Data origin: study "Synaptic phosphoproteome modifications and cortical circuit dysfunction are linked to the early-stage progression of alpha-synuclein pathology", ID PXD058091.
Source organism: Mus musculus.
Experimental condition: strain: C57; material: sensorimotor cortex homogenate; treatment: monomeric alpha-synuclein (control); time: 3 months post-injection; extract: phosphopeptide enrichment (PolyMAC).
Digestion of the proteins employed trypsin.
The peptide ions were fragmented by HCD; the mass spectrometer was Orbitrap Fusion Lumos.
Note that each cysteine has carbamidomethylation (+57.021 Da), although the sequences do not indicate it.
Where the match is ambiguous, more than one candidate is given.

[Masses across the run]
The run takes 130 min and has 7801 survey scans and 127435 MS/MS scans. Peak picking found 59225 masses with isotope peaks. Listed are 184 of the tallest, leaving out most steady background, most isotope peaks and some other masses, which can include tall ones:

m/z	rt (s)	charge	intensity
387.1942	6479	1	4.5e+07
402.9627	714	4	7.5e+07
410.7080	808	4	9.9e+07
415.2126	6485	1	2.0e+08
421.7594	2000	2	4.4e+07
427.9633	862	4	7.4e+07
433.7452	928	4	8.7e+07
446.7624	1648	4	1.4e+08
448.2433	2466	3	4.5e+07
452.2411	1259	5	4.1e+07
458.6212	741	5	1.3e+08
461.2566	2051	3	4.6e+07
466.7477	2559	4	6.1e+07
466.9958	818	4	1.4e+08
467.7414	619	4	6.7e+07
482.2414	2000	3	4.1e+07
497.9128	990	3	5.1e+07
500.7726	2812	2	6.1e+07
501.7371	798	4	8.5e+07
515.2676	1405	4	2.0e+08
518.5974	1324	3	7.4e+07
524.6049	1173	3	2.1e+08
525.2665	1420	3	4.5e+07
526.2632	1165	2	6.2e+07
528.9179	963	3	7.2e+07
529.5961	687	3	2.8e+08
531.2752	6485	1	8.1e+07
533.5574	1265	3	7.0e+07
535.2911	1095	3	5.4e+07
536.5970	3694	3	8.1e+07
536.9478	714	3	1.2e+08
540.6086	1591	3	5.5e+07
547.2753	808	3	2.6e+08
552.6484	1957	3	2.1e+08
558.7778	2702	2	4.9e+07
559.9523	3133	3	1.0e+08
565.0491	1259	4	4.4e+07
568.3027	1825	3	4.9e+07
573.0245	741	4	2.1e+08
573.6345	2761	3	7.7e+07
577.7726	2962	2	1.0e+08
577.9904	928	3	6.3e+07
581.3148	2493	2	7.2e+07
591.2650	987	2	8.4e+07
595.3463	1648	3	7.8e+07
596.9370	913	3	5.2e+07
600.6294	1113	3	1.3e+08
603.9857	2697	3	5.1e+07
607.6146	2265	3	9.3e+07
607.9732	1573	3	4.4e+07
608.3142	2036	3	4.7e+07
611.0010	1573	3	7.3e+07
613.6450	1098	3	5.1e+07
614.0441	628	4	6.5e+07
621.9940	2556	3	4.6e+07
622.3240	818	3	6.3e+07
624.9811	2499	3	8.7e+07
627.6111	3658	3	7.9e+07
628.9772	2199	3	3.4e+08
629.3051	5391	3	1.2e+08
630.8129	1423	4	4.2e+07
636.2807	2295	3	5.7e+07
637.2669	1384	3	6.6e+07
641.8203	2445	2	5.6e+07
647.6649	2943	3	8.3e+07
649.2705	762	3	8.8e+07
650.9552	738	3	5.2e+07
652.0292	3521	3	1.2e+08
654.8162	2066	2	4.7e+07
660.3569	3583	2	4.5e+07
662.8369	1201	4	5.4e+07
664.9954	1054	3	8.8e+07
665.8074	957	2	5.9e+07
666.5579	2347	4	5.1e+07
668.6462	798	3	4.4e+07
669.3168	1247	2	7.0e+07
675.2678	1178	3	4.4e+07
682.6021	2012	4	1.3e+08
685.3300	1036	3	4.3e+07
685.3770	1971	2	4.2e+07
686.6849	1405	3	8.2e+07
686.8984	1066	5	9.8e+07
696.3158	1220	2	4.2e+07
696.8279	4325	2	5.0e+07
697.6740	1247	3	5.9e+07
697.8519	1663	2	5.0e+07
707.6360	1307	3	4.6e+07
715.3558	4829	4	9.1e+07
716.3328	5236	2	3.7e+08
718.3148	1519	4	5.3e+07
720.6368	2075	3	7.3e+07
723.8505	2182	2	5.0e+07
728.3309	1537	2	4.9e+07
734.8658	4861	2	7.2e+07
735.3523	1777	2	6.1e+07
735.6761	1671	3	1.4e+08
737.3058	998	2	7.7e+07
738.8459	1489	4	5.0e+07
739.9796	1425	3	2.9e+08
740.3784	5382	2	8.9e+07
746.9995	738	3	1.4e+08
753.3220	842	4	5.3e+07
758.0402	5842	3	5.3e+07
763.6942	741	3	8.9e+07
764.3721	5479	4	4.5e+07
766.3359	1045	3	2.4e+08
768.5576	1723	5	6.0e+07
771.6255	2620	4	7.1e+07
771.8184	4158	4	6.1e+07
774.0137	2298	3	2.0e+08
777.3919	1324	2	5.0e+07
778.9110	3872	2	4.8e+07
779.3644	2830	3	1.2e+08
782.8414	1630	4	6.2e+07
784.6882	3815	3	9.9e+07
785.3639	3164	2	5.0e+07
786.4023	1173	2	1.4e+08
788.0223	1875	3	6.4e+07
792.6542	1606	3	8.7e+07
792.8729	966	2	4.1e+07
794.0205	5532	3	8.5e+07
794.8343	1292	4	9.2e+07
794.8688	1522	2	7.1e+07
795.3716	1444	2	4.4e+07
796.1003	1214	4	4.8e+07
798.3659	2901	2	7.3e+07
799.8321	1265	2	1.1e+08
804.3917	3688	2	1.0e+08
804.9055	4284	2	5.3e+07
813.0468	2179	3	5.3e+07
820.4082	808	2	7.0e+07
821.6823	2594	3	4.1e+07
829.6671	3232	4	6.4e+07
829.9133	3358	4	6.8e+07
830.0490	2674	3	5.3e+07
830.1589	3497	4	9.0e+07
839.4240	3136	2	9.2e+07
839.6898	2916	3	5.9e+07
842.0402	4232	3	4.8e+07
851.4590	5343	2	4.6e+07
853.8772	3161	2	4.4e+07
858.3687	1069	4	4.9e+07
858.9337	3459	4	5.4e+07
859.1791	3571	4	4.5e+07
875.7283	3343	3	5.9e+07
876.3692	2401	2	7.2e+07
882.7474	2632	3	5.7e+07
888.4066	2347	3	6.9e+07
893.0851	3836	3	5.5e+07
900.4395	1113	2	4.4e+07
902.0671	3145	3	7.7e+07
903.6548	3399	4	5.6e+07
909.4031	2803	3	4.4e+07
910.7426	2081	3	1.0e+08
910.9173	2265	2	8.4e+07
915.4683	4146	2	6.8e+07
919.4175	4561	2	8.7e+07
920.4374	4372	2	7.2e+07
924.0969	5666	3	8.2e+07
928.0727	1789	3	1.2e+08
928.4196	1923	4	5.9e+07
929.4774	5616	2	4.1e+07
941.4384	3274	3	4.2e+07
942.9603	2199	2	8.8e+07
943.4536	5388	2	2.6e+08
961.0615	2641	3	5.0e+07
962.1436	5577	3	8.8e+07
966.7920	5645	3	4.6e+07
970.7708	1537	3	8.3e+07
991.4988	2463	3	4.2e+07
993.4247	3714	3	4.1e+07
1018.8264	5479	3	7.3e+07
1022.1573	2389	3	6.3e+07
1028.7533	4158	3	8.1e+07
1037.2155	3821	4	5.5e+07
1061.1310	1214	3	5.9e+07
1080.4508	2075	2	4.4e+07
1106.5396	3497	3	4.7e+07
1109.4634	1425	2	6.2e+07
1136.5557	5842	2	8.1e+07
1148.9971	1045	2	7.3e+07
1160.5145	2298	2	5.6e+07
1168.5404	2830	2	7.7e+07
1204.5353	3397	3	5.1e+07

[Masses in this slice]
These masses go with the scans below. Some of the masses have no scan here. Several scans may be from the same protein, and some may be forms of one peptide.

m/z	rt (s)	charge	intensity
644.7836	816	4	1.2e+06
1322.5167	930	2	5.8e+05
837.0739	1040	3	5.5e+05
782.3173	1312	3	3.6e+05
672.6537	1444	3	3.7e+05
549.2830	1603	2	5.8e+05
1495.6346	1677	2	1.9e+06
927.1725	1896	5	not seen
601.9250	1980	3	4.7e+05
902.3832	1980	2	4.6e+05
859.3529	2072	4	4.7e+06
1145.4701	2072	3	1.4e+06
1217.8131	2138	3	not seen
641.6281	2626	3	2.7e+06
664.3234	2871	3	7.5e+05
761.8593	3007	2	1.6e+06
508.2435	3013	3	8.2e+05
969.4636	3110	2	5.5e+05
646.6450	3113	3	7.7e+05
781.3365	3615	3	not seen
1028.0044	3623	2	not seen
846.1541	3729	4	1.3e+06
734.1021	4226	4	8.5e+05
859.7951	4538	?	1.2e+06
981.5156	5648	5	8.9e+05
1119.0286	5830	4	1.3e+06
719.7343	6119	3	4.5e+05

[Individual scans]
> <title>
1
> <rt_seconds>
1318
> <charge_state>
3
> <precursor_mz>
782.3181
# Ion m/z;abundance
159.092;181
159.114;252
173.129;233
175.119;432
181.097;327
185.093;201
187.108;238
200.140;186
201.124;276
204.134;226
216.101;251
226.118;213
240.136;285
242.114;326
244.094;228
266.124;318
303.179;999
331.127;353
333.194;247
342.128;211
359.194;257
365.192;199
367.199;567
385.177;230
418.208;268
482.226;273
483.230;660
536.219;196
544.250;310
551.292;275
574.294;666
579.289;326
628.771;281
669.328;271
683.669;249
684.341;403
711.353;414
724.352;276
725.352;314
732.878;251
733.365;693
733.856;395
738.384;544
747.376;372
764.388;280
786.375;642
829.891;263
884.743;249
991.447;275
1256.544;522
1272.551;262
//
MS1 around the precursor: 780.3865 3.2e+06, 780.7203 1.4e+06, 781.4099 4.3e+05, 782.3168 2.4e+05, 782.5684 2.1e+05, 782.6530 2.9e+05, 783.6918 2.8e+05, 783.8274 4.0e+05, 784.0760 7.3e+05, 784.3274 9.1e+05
Best hit: SSSSVSPSSNAPGSCS[Phospho]PDGVDQR - 80%; SSSSVSPSSNAPGS[Phospho]CSPDGVDQR - 10%
Positional isomers that this scan does not fully resolve.
Source protein: Tyrosine-protein phosphatase non-receptor type 3 (Ptpn3, A2ALK8)
Assignments for the leading candidate: 303.179 (y2), 574.294 (y5), 786.375 (y7), 1256.544 (y12-H3PO4), 175.119 (y1), 331.127 (b4-H2O), 242.114 (internal-PGS), 628.771 (y12-H3PO4^2), 991.447 (b11), 418.208 (y3), 385.177 (y7-NH3^2), 244.094 (b3-H2O), 226.118 (internal-APG)

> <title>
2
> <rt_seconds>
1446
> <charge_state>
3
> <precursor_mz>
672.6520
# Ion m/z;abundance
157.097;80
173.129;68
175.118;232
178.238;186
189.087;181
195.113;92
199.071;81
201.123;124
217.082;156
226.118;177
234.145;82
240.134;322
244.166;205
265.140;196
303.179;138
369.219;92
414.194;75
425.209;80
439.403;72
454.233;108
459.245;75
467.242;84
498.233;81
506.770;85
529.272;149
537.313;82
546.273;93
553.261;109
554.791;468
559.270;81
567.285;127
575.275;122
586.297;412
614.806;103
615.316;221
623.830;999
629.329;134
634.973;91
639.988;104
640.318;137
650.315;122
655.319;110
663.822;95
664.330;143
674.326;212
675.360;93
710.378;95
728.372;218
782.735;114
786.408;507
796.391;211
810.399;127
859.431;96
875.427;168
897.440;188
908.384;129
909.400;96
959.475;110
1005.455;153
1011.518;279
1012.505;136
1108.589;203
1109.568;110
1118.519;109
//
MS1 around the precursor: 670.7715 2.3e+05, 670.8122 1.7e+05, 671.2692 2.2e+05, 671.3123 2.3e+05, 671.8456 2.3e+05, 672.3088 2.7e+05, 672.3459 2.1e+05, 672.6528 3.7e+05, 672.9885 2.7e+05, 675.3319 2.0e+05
Best hit: KEPS[Phospho]KEEPPQLSGPEAGR - 90%
Source protein: Protein PRRC2A (Prrc2a, Q7TSC1)
Assignments: 786.408 (y8), 554.791 (y11^2), 586.297 (y6), 240.134 (b2-H2O), 1011.518 (y10), 175.118 (y1), 1108.589 (y11), 265.140 (y5^2), 897.440 (y9-NH3), 529.272 (y5), 303.179 (y3), 640.318 (parent-H3PO4^3+i), 908.384 (b7), 810.399 (b7-H3PO4), 655.319 (y7-H2O), 454.233 (b8-H3PO4^2), 639.988 (parent-H3PO4^3), 546.273 (y11-NH3^2)

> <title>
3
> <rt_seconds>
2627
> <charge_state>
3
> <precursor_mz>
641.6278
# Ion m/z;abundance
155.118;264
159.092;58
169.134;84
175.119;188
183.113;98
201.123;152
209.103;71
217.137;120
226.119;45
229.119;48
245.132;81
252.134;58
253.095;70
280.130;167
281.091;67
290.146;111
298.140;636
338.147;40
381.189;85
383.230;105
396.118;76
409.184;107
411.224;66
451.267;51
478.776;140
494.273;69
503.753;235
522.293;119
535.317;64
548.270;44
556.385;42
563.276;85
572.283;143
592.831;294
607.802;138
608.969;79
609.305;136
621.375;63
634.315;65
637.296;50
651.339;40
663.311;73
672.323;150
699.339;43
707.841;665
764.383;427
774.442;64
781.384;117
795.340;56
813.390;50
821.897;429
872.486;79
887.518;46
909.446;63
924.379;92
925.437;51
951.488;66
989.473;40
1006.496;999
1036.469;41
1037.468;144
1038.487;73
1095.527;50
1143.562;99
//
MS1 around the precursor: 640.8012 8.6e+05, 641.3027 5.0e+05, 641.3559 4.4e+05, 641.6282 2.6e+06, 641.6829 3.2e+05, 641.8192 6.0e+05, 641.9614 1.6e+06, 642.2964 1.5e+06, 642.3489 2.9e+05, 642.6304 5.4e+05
Best hit: S[Phospho]LDIAEAHPQFSKEDR - 99%
Source protein: BR serine/threonine kinase 2 (Brsk2, G3UWV4)
Assignments: 1006.496 (y8), 707.841 (y12^2), 298.140 (b3-H3PO4), 821.897 (y14^2), 764.383 (y13^2), 503.753 (y8^2), 175.119 (y1), 201.123 (internal-LD-CO), 672.323 (y11^2), 572.283 (y9^2), 607.802 (y10^2), 609.305 (parent-H3PO4^3+i), 781.384 (y6), 290.146 (y2), 409.184 (internal-AEAH), 1143.562 (y9), 183.113 (b2-H3PO4), 563.276 (y9-H2O^2), 608.969 (parent-H3PO4^3), 396.118 (b3), 663.311 (y11-H2O^2), 209.103 (internal-AH), 253.095 (a2), 281.091 (b2), 411.224 (b4-H3PO4), 634.315 (y5), 909.446 (y7), 813.390 (y14-NH3^2), 229.119 (internal-LD), 226.119 (internal-PQ), 548.270 (y14^3), 989.473 (y8-NH3), 338.147 (internal-EAH)

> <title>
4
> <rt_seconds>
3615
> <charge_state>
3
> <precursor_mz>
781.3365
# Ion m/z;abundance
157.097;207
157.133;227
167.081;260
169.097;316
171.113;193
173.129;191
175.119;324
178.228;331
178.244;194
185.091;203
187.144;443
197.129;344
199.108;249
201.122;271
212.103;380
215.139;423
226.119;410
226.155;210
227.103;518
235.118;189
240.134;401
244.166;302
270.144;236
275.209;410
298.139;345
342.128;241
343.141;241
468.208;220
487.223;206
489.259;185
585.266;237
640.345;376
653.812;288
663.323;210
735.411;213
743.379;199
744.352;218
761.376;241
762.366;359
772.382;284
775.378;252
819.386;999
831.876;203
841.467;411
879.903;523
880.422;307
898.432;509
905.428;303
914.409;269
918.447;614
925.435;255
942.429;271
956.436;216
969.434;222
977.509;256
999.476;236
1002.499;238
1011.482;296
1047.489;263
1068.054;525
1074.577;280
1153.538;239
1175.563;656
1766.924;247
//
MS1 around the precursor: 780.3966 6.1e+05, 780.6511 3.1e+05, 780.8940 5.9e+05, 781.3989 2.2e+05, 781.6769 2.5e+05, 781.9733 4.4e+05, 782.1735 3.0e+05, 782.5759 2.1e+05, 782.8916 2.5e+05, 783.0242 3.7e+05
Best hit: DSLTS[Phospho]PEDELGAEVGDEAGDKK - 75%; DS[Phospho]LTSPEDELGAEVGDEAGDKK - 10%; other - 15%
Positional isomers that this scan does not fully resolve.
Source protein: Protein FAM171A2 (Fam171a2, A2A699)
Assignments for the leading candidate: 819.386 (y8), 1175.563 (y12), 918.447 (y9), 879.903 (y17^2), 275.209 (y2), 762.366 (y7), 298.139 (b3-H2O), 914.409 (y18-H3PO4^2), 1047.489 (y10), 342.128 (internal-PED), 744.352 (y7-H2O)

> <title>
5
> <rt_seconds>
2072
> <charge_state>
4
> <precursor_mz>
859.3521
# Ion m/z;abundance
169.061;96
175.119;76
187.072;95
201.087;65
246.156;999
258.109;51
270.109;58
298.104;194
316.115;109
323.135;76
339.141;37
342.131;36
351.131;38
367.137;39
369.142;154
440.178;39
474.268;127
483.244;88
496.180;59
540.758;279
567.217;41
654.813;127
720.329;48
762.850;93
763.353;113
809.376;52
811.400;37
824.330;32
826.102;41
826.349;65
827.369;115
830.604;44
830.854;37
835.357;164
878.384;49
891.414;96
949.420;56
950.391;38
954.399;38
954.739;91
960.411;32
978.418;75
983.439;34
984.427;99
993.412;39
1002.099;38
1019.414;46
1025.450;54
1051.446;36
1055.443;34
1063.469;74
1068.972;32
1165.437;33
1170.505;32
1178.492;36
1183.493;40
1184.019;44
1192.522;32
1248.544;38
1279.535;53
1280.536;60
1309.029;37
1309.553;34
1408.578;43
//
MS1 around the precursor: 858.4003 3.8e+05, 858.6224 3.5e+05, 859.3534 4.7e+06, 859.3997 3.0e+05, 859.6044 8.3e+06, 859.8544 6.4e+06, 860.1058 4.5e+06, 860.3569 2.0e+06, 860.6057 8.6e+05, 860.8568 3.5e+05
Best hit: EGEAAGGDHETESTS[Phospho]DKETDIDDRYGDLDAR - 70%; EGEAAGGDHETES[Phospho]TSDKETDIDDRYGDLDAR - 15%; EGEAAGGDHET[Phospho]ESTSDKETDIDDRYGDLDAR - 10%; EGEAAGGDHETEST[Phospho]SDKETDIDDRYGDLDAR - 5%
Positional isomers that this scan does not fully resolve.
Source protein: Phosphatidate cytidylyltransferase 1 (Cds1, P98191)
Assignments for the leading candidate: 246.156 (y2), 540.758 (y9^2), 298.104 (b3-H2O), 369.142 (b4-H2O), 474.268 (y4), 654.813 (y11^2), 827.369 (y14^2), 763.353 (y13^2+i), 316.115 (b3), 169.061 (b2-H2O), 891.414 (y15^2), 187.072 (b2), 762.850 (y13^2), 483.244 (y8^2), 175.119 (y1), 201.087 (internal-EA), 809.376 (y7), 258.109 (internal-GEA), 440.178 (b5-H2O), 367.137 (internal-GGDH), 983.439 (y17-H3PO4^2), 1165.437 (b12-H2O), 1192.522 (y21-H3PO4^2)

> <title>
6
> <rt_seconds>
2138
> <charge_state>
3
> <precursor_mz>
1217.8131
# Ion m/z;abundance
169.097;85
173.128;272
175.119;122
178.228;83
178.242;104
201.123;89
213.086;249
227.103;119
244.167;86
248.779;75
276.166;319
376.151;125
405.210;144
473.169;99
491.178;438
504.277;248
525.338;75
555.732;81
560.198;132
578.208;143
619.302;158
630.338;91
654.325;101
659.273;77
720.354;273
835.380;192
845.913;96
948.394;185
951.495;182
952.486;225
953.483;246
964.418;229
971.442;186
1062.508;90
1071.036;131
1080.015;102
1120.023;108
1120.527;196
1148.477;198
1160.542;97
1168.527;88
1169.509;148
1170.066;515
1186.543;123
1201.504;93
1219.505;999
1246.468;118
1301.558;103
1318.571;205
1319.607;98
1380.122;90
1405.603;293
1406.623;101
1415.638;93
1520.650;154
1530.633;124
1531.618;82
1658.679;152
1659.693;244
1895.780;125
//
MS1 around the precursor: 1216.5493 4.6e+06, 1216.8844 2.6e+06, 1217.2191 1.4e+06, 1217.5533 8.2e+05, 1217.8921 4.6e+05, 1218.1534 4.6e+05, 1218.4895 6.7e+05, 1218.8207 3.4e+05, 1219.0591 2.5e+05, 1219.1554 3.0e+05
Best hit: TVSTQHSTESQDNDQPDYDSVAS[Phospho]DEDTDVETR - 90%
Source protein: ARF GTPase-activating protein GIT2 (Git2, Q9JLQ2)
Assignments: 1219.505 (y11-H3PO4), 491.178 (internal-PDYD), 276.166 (y2), 1405.603 (y13-H3PO4), 720.354 (y6), 173.128 (a2), 213.086 (internal-PD), 504.277 (y4), 1659.693 (b15+i), 964.418 (y8), 1318.571 (y12-H3PO4), 1148.477 (y10-H3PO4), 835.380 (y7), 971.442 (b9), 948.394 (y17-H3PO4^2), 619.302 (y5), 1520.650 (y14-H3PO4), 1658.679 (b15), 1169.509 (b11-NH3), 405.210 (y3), 578.208 (internal-PDYDS), 1895.780 (y17-H3PO4), 376.151 (internal-PDY), 1530.633 (b14), 1186.543 (b11), 175.119 (y1), 1301.558 (b12), 654.325 (b6), 201.123 (b2), 1168.527 (b11-H2O)

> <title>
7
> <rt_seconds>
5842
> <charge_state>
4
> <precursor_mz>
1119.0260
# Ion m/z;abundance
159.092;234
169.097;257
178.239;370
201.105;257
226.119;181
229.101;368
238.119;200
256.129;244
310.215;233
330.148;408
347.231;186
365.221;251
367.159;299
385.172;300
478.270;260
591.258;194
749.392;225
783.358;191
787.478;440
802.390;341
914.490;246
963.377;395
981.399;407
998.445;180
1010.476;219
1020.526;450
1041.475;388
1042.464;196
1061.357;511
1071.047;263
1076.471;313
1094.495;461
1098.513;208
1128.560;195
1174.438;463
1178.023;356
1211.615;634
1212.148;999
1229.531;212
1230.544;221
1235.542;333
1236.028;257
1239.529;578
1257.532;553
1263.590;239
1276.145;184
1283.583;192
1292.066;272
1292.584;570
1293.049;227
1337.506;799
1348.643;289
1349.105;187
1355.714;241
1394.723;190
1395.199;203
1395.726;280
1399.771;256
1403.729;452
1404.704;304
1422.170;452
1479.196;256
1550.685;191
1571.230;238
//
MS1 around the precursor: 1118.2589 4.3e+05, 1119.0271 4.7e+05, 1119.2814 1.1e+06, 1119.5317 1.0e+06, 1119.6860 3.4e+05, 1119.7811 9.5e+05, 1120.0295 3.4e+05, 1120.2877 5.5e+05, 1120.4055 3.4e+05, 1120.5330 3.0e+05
Best hit: RSDS[Phospho]YQEDIYPMTPGTEPALTPDEWLGGINRDPVLMSLK with an M+1 precursor - 55%; RS[Phospho]DSYQEDIYPMTPGTEPALTPDEWLGGINRDPVLMSLK with an M+1 precursor - 35%
Positional isomers that this scan does not fully resolve.
Source protein: Coronin-2B (Coro2b, Q8BH44)
Assignments for the leading candidate: 1337.506 (b10), 1239.529 (b10-H3PO4), 1061.357 (b8), 1174.438 (b9), 1403.729 (y26^2), 1020.526 (y18^2), 787.478 (y7), 330.148 (internal-PMT), 963.377 (b8-H3PO4), 1076.471 (b9-H3PO4), 385.172 (internal-PGTE), 1071.047 (y19^2), 478.270 (y4), 1399.771 (y13), 914.490 (y16^2), 256.129 (internal-TPG), 159.092 (immonium W), 310.215 (internal-PVL), 1395.199 (y26-NH3^2), 238.119 (internal-TPG-H2O), 591.258 (b5-H3PO4), 1394.723 (y26-H2O^2), 347.231 (y3), 1276.145 (y23^2)

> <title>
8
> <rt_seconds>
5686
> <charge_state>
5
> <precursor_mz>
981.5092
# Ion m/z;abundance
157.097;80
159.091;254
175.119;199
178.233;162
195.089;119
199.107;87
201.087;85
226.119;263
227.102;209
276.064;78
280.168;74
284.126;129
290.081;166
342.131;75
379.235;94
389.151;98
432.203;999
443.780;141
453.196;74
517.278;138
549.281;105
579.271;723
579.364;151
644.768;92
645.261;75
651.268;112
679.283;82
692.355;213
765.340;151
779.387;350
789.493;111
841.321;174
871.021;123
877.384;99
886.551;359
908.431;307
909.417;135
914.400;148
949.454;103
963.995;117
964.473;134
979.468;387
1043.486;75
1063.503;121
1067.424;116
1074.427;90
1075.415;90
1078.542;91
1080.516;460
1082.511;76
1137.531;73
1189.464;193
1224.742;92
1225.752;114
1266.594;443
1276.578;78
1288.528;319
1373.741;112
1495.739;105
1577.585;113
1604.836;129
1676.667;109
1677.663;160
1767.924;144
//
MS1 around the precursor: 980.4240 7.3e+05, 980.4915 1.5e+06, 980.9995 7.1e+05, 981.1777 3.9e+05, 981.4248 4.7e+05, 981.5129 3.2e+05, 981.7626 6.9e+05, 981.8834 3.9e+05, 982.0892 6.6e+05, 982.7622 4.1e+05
Best hit: none found
Several fragments fit a peptide of similar m/z: EPVVNDEMCDVCEVWTAESLFPCR/3 at m/z 981.43, with 175.119 (y1), 227.102 (b2), 432.203 (y3), 579.271 (y4), 692.355 (y5), 779.387 (y6), 908.431 (y7), 979.468 (y8), 1074.427 (b9), 1080.516 (y9), 1266.594 (y10), 1577.585 (b13), 1676.667 (b14)

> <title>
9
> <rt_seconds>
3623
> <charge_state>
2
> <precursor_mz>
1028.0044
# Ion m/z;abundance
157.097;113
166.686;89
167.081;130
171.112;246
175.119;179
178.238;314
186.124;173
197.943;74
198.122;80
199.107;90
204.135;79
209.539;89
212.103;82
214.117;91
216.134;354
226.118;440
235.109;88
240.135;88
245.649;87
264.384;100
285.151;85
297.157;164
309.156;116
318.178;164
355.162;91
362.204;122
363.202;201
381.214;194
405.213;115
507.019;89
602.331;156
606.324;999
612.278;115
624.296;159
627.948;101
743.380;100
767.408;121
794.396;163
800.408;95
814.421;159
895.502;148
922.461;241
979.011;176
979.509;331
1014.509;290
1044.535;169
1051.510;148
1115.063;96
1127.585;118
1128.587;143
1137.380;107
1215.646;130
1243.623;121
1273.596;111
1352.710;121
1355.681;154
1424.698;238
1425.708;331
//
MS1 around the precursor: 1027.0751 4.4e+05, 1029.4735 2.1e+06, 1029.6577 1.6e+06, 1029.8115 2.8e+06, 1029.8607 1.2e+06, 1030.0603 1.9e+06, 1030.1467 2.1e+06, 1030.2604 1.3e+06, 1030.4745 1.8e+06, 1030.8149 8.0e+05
Best hit: AVFSKS[Phospho]LDIAEAHPQFSK - 98%
Source protein: BR serine/threonine kinase 2 (Brsk2, G3UWV4)
Assignments: 606.324 (y5), 216.134 (y2-H2O), 979.509 (parent-H3PO4^2+i), 1425.708 (y13-H3PO4+i), 1014.509 (y9), 171.112 (b2), 1424.698 (y13-H3PO4), 363.202 (y3-H2O), 381.214 (y3), 979.011 (parent-H3PO4^2), 318.178 (b3), 814.421 (y7), 602.331 (b6-H3PO4), 1355.681 (y12), 1128.587 (y10+i), 1127.585 (y10), 405.213 (b4), 743.380 (y6)

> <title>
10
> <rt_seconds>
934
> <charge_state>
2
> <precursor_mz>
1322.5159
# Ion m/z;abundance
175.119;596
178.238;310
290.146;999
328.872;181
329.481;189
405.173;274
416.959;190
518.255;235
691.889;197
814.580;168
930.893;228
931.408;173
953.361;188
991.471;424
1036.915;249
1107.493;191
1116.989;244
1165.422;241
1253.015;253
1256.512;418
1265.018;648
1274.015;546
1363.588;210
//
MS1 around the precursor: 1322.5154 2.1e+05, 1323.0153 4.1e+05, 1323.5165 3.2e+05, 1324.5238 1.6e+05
Best hit: EGEAAGGDHETES[Phospho]TSDKETDIDDR - 30%; EGEAAGGDHETEST[Phospho]SDKETDIDDR - 30%; EGEAAGGDHETESTS[Phospho]DKETDIDDR - 20%; EGEAAGGDHET[Phospho]ESTSDKETDIDDR - 5%
Positional isomers that this scan does not fully resolve.
Source protein: Phosphatidate cytidylyltransferase 1 (Cds1, P98191)
Assignments for the leading candidate: 290.146 (y2), 175.119 (y1), 991.471 (y8), 405.173 (y3), 518.255 (y4), 1363.588 (y12-H3PO4), 953.361 (b10)

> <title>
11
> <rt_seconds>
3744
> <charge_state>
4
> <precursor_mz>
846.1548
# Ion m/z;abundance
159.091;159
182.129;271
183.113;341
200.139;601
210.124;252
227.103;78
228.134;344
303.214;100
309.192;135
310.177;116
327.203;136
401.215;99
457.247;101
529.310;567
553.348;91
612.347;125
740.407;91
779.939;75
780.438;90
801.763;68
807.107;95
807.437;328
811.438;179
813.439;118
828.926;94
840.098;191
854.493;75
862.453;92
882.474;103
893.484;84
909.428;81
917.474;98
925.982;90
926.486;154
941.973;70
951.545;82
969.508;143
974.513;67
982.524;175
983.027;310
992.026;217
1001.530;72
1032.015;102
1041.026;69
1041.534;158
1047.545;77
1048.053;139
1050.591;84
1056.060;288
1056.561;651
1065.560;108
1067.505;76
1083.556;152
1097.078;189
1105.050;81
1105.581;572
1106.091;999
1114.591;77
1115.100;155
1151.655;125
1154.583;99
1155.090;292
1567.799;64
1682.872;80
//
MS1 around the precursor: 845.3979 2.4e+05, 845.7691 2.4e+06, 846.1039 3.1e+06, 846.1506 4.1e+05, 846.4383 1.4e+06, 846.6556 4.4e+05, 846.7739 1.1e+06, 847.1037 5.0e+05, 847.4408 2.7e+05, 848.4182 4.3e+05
Best hit: no peptide assigned

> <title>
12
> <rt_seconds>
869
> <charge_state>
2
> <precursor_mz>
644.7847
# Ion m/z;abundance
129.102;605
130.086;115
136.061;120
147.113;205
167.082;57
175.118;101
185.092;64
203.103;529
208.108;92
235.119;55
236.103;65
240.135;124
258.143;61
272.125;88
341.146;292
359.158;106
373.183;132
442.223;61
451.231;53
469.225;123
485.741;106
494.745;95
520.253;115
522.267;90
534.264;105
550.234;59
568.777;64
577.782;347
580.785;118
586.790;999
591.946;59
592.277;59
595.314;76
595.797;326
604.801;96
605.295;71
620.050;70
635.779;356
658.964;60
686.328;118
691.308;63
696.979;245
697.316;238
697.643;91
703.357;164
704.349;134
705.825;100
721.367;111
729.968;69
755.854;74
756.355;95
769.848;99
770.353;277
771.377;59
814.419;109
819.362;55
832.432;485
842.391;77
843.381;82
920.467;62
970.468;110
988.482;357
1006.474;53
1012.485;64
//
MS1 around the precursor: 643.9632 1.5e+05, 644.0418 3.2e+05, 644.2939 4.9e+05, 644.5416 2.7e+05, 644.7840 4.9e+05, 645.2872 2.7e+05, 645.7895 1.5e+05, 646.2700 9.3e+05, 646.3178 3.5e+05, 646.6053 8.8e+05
Best hit: ESRFPSKS[Phospho]SPS - 70%; ESRFPSKSS[Phospho]PS - 25%
Positional isomers that this scan does not fully resolve.
Source protein: Sodium-driven chloride bicarbonate exchanger (Slc4a10, Q5DTL9)
Assignments for the leading candidate: 203.103 (y2), 832.432 (b7), 988.482 (b9-H3PO4), 635.779 (parent-H2O^2), 595.797 (parent-H3PO4^2), 373.183 (b3), 686.328 (b6-H2O), 520.253 (b4), 814.419 (b7-H2O), 359.158 (y4-H3PO4), 494.745 (b9-H3PO4^2), 272.125 (y3-H2O), 185.092 (y2-H2O), 451.231 (b8-H3PO4^2)

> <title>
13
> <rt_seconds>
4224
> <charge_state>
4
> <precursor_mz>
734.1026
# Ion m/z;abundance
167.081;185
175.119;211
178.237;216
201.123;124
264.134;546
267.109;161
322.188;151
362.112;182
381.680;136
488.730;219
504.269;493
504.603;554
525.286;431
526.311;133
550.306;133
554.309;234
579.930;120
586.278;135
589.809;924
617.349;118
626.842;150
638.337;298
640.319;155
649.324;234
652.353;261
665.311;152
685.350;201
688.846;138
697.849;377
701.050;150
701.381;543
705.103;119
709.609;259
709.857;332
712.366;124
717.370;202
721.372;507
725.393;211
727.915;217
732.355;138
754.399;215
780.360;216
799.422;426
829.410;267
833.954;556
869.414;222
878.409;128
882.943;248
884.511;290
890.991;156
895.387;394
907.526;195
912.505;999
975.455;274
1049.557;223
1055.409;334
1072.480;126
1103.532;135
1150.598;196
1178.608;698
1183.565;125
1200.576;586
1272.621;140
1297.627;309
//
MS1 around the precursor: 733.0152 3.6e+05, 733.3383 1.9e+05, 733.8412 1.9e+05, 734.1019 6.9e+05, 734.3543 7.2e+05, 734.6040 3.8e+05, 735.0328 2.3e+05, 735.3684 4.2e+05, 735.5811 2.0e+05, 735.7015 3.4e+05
Best hit: RGPAGAAAFLHEPPS[Phospho]PPPSFDHYLGHK - 99%
Source protein: Protein FAM171A2 (Fam171a2, A2A699)
Assignments: 912.505 (b10), 589.809 (b12^2), 1178.608 (b12), 1200.576 (y10), 721.372 (b15-H3PO4^2), 525.286 (b11^2), 799.422 (b9), 697.849 (y12^2), 709.857 (parent-H3PO4^4+i), 1297.627 (y11), 638.337 (b13^2), 884.511 (a10), 829.410 (y15-H3PO4^2), 652.353 (b8), 709.609 (parent-H3PO4^4), 649.324 (y11^2), 1049.557 (b11), 869.414 (y7), 754.399 (y6), 362.112 (internal-PPS[Phospho]), 267.109 (internal-HE), 640.319 (y11-H2O^2), 732.355 (y13-H3PO4^2), 688.846 (y12-H2O^2), 1103.532 (y9), 878.409 (y15^2), 1183.565 (y10-NH3), 617.349 (y5)

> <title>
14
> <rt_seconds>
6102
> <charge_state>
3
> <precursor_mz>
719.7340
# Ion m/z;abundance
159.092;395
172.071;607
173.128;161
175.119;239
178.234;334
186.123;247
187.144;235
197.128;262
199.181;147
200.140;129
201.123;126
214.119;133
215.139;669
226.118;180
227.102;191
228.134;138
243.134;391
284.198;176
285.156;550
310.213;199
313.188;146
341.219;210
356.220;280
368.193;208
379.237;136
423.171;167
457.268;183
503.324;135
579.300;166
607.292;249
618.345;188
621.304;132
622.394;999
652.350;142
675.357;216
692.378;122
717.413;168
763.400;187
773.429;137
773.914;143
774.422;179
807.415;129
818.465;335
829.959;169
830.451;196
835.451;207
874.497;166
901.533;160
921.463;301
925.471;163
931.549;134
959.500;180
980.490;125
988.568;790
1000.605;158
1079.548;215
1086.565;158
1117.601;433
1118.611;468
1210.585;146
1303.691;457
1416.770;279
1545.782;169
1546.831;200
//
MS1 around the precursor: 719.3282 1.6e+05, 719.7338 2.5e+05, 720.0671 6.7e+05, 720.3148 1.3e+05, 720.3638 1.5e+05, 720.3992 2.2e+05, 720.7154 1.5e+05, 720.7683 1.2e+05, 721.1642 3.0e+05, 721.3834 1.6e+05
Best hit: NGLTLIELWEGLTVDDIKK - 99%
Source protein: Succinyl-CoA:3-ketoacid coenzyme A transferase 1, mitochondrial (Oxct1, Q9D0K2)
Assignments: 988.568 (y9), 172.071 (b2), 285.156 (b3), 1118.611 (y10+i), 1303.691 (y11), 1117.601 (y10), 159.092 (immonium W), 818.465 (y7), 356.220 (internal-LIE), 1416.770 (y12), 368.193 (b4-H2O), 618.345 (y5), 457.268 (y8-H2O^2), 829.959 (y14^2), 717.413 (y6), 652.350 (y11^2), 503.324 (y4), 931.549 (y8)

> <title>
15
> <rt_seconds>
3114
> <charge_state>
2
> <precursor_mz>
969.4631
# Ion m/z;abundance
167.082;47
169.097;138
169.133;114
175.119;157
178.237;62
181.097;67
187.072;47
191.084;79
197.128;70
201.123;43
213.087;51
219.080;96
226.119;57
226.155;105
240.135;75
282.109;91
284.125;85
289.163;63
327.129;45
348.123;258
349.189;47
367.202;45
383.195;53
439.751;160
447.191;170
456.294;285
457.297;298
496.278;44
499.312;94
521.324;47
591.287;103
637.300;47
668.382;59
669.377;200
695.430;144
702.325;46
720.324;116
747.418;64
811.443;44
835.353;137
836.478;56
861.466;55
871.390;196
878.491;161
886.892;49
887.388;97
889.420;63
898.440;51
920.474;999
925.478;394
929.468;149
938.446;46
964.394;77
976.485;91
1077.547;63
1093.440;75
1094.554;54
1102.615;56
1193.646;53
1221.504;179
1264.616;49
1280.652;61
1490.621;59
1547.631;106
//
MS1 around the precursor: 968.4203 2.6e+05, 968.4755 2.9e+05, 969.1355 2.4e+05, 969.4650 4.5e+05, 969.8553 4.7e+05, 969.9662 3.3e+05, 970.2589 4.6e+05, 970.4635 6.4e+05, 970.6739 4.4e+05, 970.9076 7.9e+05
Best hit: SMEVLSVTDGGS[Phospho]PVPARR - 99%
Source protein: BR serine/threonine kinase 2 (Brsk2, G3UWV4)
Assignments: 920.474 (parent-H3PO4^2), 348.123 (b3), 447.191 (b4), 878.491 (y9-H3PO4), 439.751 (y9-H3PO4^2), 175.119 (y1), 695.430 (y6), 219.080 (b2), 499.312 (y4), 976.485 (y9), 191.084 (a2), 1094.554 (y11-H3PO4), 1193.646 (y12-H3PO4), 637.300 (y12-H2O^2), 521.324 (internal-PVPAR), 811.443 (y16-H3PO4^2)

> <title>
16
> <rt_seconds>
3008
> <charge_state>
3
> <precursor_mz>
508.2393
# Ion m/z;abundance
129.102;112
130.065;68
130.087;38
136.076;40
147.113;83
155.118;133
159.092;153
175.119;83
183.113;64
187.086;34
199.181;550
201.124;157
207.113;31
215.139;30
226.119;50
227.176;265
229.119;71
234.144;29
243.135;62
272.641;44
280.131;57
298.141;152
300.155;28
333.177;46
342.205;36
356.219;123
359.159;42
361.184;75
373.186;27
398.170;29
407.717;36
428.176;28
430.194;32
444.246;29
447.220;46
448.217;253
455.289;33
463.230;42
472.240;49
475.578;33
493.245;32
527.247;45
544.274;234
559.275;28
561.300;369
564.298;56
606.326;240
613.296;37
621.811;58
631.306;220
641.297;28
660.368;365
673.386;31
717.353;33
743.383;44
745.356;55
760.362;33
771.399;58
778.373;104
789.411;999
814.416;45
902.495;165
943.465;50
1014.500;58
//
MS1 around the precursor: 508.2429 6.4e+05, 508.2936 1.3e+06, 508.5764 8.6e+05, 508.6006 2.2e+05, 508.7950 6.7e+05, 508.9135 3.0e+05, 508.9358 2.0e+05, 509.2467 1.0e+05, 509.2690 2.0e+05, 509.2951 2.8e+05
Against scan 3, the neutral mass is about 400.17 Da lighter. Shifted by that mass, divided by the ion's charge: that scan's y5 to 234.144 (y2 here), y8 to 606.326 (y5 here), y9 to 743.383 (y6 here), y10^2 to 407.717 (y7^2 here), y11^2 to 472.240 (y8^2 here).
Best hit: S[Phospho]LDIAEAHPQFSK - 99%
Source protein: BR serine/threonine kinase 2 (Brsk2, G3UWV4)
Assignments: 606.326 (y5), 298.141 (b3-H3PO4), 129.102 (y1-H2O), 147.113 (y1), 183.113 (b2-H3PO4), 1014.500 (y9), 621.811 (y11^2), 564.298 (y10^2), 943.465 (y8), 472.240 (y8^2), 814.416 (y7), 743.383 (y6), 463.230 (y8-H2O^2), 130.087 (y1-NH3), 613.296 (y11-NH3^2), 407.717 (y7^2), 475.578 (parent-H3PO4^3), 234.144 (y2)
Probably co-isolated: LLEVLSGER/2 at m/z 508.29, with 175.119 (y1), 227.176 (b2), 356.219 (b3), 361.184 (y3), 448.217 (y4), 455.289 (b4), 561.300 (y5), 660.368 (y6), 789.411 (y7), 902.495 (y8)

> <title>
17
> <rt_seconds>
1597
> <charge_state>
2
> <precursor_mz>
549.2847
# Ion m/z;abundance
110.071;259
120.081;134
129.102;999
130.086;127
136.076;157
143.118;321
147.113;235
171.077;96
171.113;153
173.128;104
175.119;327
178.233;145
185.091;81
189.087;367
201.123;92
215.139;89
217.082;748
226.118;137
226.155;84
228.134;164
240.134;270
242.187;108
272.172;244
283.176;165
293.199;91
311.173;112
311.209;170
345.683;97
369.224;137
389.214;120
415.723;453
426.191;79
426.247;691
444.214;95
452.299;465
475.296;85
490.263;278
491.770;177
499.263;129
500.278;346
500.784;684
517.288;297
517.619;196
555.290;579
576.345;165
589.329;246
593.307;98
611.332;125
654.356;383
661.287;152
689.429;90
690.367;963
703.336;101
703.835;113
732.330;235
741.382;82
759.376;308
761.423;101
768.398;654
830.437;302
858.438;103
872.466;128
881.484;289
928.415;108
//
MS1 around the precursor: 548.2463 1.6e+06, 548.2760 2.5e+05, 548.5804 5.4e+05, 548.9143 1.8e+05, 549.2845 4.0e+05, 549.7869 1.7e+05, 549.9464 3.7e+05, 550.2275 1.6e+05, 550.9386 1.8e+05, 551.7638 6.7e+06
Best hit: SEINVEGPPR - 99%
Source protein: Basigin (Bsg, P18572)
Assignments: 217.082 (b2), 426.247 (y4), 768.398 (y7), 555.290 (y5), 654.356 (y6), 189.087 (a2), 175.119 (y1), 881.484 (y8), 272.172 (y2), 369.224 (y3), 444.214 (b4)

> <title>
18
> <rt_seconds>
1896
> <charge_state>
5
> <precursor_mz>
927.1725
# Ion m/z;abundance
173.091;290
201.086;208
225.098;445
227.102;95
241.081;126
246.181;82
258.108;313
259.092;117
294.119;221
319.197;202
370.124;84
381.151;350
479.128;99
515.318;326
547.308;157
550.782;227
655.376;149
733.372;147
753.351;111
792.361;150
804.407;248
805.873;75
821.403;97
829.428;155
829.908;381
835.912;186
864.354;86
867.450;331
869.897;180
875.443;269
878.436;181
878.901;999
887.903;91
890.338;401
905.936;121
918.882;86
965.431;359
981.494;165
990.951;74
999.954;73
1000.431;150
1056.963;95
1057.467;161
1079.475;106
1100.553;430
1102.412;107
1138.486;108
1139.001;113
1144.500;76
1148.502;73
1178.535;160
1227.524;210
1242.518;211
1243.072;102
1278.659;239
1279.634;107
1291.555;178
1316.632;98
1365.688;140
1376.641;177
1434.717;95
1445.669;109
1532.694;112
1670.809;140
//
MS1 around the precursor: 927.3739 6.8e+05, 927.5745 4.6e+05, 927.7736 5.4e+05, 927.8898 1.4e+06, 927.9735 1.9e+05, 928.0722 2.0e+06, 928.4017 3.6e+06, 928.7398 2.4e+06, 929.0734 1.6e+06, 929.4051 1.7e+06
Best hit: S[Phospho]AAGSEKEEEPEEEEEEEEEYDEEEEEEDDDRPPKKPR - 35%; SAAGS[Phospho]EKEEEPEEEEEEEEEYDEEEEEEDDDRPPKKPR - 20%; SAAGSEKEEEPEEEEEEEEEY[Phospho]DEEEEEEDDDRPPKKPR - 5%; other - 40%
Positional isomers that this scan does not fully resolve.
Source protein: Transcription elongation factor SPT5 (Supt5h, O55201), if the peptide is right
Assignments for the leading candidate: 1057.467 (y17^2+i), 1000.431 (b10-H3PO4), 1138.486 (y18^2), 1056.963 (y17^2), 990.951 (y16-NH3^2)

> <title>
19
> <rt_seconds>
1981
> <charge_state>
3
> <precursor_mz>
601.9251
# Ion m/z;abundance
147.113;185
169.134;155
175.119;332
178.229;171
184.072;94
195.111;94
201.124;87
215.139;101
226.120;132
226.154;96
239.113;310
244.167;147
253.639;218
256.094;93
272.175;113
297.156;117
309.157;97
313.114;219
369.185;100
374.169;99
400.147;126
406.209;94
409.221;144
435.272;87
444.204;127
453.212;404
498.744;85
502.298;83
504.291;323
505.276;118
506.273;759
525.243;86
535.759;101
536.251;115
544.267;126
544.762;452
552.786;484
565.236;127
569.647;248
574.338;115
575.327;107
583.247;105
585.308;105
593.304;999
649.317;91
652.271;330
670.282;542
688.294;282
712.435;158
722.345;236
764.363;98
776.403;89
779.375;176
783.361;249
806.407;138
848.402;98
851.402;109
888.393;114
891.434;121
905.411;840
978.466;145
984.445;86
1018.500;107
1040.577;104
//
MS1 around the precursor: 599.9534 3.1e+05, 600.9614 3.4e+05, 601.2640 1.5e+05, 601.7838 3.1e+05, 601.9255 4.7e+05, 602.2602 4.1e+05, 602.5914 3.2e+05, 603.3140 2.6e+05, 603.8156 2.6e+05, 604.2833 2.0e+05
Best hit: THSTSSSIGS[Phospho]GESPFSR - 99%
Source protein: Protein NDRG3 (Ndrg3, Q9QYF9)
Assignments: 593.304 (y5), 905.411 (y9-H3PO4), 506.273 (y4), 670.282 (b7-H2O), 453.212 (y9-H3PO4^2), 175.119 (y1), 239.113 (b2), 688.294 (b7), 783.361 (b8-H2O), 722.345 (y6), 253.639 (y4^2), 779.375 (y7), 409.221 (y3), 297.156 (y5^2), 1018.500 (y10-H3PO4), 583.247 (b6-H2O), 848.402 (y8-H3PO4), 201.124 (internal-SI), 984.445 (b11-H3PO4)

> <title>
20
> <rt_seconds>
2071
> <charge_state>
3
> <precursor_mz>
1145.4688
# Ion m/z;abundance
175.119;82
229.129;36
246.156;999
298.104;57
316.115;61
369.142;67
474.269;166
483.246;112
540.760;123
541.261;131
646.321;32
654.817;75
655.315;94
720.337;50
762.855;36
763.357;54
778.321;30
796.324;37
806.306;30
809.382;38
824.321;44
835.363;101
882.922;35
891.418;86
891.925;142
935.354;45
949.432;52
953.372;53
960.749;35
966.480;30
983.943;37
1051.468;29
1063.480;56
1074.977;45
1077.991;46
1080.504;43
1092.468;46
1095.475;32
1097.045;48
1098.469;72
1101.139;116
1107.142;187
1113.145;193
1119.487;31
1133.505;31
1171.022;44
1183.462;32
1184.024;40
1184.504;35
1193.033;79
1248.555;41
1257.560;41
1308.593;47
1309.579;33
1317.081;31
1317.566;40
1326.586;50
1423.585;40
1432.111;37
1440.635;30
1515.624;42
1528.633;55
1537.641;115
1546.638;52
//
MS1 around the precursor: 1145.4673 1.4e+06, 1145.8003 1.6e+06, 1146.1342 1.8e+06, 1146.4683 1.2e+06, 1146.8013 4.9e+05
Best hit: EGEAAGGDHETES[Phospho]TSDKETDIDDRYGDLDAR - 30%; EGEAAGGDHETESTS[Phospho]DKETDIDDRYGDLDAR - 30%; EGEAAGGDHETEST[Phospho]SDKETDIDDRYGDLDAR - 20%; EGEAAGGDHET[Phospho]ESTSDKETDIDDRYGDLDAR - 5%
Positional isomers that this scan does not fully resolve.
Source protein: Phosphatidate cytidylyltransferase 1 (Cds1, P98191)
Assignments for the leading candidate: 246.156 (y2), 474.269 (y4), 891.925 (y15^2+i), 541.261 (y9^2+i), 540.760 (y9^2), 483.246 (y8^2), 655.315 (y11^2+i), 891.418 (y15^2), 175.119 (y1), 654.817 (y11^2), 369.142 (b4-H2O), 316.115 (b3), 298.104 (b3-H2O), 1063.480 (y9-NH3), 763.357 (y13^2+i), 953.372 (b10), 935.354 (b10-H2O), 824.321 (b9), 1080.504 (y9), 1515.624 (y27-H2O^2), 1423.585 (y24-NH3^2), 809.382 (y7), 983.943 (y17-NH3^2), 796.324 (a9), 229.129 (y2-NH3), 762.855 (y13^2), 882.922 (y15-NH3^2), 646.321 (y6), 1183.462 (b12), 806.306 (b9-H2O)

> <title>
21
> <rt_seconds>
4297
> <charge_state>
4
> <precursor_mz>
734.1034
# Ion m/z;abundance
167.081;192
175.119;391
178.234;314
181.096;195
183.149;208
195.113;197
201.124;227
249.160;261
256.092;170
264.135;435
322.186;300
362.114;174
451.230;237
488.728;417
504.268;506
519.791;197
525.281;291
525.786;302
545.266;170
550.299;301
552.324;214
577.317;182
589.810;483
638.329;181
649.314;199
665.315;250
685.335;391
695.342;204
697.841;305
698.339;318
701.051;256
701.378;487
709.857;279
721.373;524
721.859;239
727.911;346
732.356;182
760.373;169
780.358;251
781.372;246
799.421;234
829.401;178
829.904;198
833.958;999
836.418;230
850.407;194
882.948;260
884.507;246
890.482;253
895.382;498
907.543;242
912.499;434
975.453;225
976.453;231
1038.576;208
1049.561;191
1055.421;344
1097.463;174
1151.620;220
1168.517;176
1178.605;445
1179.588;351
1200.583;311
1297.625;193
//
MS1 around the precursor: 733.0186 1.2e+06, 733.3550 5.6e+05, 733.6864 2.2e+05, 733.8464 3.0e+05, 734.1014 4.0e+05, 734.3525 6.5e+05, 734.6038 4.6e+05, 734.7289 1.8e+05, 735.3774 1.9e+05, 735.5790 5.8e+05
The same precursor as scan 13. Shared peaks include that scan's b11^2, b12, b12^2, b13^2, y10, y11, y11^2 and y12^2.
Best hit: RGPAGAAAFLHEPPS[Phospho]PPPSFDHYLGHK - 90%
Source protein: Protein FAM171A2 (Fam171a2, A2A699)
Assignments: 721.373 (b15-H3PO4^2), 589.810 (b12^2), 1178.605 (b12), 912.499 (b10), 698.339 (y12^2+i), 1200.583 (y10), 697.841 (y12^2), 525.786 (b11^2+i), 525.281 (b11^2), 884.507 (a10), 799.421 (b9), 649.314 (y11^2), 829.904 (y15-H3PO4^2+i), 1297.625 (y11), 1049.561 (b11), 732.356 (y13-H3PO4^2), 638.329 (b13^2), 829.401 (y15-H3PO4^2), 1168.517 (y20-NH3^2)

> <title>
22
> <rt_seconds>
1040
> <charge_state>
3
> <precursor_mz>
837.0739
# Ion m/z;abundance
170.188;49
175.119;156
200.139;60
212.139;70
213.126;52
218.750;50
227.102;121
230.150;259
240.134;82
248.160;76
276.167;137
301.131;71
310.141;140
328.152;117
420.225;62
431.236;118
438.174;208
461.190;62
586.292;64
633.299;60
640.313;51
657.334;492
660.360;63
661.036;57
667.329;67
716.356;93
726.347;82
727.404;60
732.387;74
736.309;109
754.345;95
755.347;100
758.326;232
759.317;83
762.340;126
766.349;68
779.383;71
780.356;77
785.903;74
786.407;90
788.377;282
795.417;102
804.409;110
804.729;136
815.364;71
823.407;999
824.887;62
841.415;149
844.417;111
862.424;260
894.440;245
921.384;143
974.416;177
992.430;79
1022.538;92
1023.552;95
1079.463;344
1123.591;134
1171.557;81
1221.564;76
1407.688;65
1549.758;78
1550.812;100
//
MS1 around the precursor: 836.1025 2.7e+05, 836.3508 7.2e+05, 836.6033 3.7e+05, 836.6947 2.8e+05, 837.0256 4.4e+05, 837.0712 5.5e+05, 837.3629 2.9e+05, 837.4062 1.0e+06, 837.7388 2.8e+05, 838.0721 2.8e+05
Best hit: KTGTSGTTQPETVTKAPS[Phospho]PEQQR - 90%
Source protein: Adenomatous polyposis coli protein 2 (Apc2, Q9Z1K7)
Assignments: 823.407 (y7-H3PO4), 657.334 (y5), 862.424 (b9), 230.150 (b2), 894.440 (y8-H3PO4), 974.416 (y8-H2O), 175.119 (y1), 921.384 (y7), 310.141 (internal-PET-H2O), 1123.591 (y10-H3PO4), 227.102 (internal-PE), 431.236 (y3), 328.152 (internal-PET), 844.417 (b9-H2O), 804.409 (parent-H3PO4^3), 716.356 (b8-H2O), 1022.538 (y9-H3PO4), 786.407 (b16-NH3^2), 726.347 (y6-H3PO4), 1171.557 (b12-H2O), 992.430 (y8), 1221.564 (y10), 785.903 (b16-H2O^2), 212.139 (b2-H2O), 461.190 (y7^2), 200.139 (internal-KA), 213.126 (b2-NH3)

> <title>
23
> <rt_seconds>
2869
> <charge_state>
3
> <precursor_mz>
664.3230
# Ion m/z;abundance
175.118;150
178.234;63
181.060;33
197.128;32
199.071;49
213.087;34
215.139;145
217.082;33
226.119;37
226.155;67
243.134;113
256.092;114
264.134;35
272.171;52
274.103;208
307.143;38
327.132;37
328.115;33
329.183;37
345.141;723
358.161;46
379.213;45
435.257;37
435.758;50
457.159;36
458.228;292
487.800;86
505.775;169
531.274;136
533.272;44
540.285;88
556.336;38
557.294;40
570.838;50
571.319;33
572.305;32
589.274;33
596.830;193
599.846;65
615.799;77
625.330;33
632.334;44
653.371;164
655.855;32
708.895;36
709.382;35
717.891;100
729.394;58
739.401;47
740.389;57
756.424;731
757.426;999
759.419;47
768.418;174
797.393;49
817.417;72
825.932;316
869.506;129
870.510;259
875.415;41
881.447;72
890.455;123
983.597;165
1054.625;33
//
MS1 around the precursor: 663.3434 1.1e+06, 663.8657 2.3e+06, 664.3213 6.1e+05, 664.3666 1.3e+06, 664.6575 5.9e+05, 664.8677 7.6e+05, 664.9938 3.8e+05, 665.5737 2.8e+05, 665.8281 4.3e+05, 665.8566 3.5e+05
Best hit: IEDTEIIS[Phospho]PVAERPGER - 99%
Source protein: Leukemia inhibitory factor receptor (Lifr, P42703)
Assignments: 825.932 (y15-H3PO4^2), 458.228 (y4), 596.830 (y11-H3PO4^2), 768.418 (y14-H3PO4^2), 505.775 (y9^2), 653.371 (y12-H3PO4^2), 175.118 (y1), 215.139 (a2), 890.455 (y16-H3PO4^2), 243.134 (b2), 717.891 (y13-H3PO4^2), 540.285 (y10-H3PO4^2), 817.417 (y14^2), 797.393 (y7-NH3), 358.161 (b3), 589.274 (y10^2)

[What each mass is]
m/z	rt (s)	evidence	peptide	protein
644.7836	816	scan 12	ESRFPSKS[Phospho]SPS (site uncertain)	Slc4a10
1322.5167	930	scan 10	EGEAAGGDHETES[Phospho]TSDKETDIDDR (site uncertain)	Cds1
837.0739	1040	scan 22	KTGTSGTTQPETVTKAPS[Phospho]PEQQR	Apc2
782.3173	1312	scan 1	SSSSVSPSSNAPGSCS[Phospho]PDGVDQR (site uncertain)	Ptpn3
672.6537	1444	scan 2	KEPS[Phospho]KEEPPQLSGPEAGR	Prrc2a
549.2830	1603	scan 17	SEINVEGPPR	Bsg
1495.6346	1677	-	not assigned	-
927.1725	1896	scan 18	S[Phospho]AAGSEKEEEPEEEEEEEEEYDEEEEEEDDDRPPKKPR (only a guess)	Supt5h, if the peptide is right
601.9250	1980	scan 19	THSTSSSIGS[Phospho]GESPFSR	Ndrg3
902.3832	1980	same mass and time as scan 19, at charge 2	THSTSSSIGS[Phospho]GESPFSR	Ndrg3
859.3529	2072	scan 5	EGEAAGGDHETESTS[Phospho]DKETDIDDRYGDLDAR (site uncertain)	Cds1
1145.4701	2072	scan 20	EGEAAGGDHETES[Phospho]TSDKETDIDDRYGDLDAR (site uncertain)	Cds1
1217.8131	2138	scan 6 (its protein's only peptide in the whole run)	TVSTQHSTESQDNDQPDYDSVAS[Phospho]DEDTDVETR	Git2 (rests on one peptide)
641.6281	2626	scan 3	S[Phospho]LDIAEAHPQFSKEDR	Brsk2
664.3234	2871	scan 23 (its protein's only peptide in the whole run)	IEDTEIIS[Phospho]PVAERPGER	Lifr (rests on one peptide)
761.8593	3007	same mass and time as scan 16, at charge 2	S[Phospho]LDIAEAHPQFSK	Brsk2
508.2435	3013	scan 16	S[Phospho]LDIAEAHPQFSK	Brsk2
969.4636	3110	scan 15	SMEVLSVTDGGS[Phospho]PVPARR	Brsk2
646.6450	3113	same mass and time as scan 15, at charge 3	SMEVLSVTDGGS[Phospho]PVPARR	Brsk2
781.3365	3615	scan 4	DSLTS[Phospho]PEDELGAEVGDEAGDKK (site uncertain)	Fam171a2
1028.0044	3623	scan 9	AVFSKS[Phospho]LDIAEAHPQFSK	Brsk2
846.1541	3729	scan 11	not assigned	-
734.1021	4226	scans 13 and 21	RGPAGAAAFLHEPPS[Phospho]PPPSFDHYLGHK	Fam171a2
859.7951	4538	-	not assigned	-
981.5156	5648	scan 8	not assigned	-
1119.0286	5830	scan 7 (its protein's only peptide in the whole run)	RSDS[Phospho]YQEDIYPMTPGTEPALTPDEWLGGINRDPVLMSLK with an M+1 precursor (site uncertain)	Coro2b (rests on one peptide)
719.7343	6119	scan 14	NGLTLIELWEGLTVDDIKK	Oxct1

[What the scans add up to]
- Scans 3, 9, 15 and 16: 4 peptides of BR serine/threonine kinase 2 (Brsk2, G3UWV4). These scans cover residues 383-400 and 412-432 of its 697 residues.
- Scans 4, 13 and 21: 2 peptides of Protein FAM171A2 (Fam171a2, A2A699). These scans cover residues 461-487 and 784-805 of its 822 residues.
- Scans 5, 10 and 20: 2 peptides of Phosphatidate cytidylyltransferase 1 (Cds1, P98191). These scans cover residues 23-53 of its 461 residues.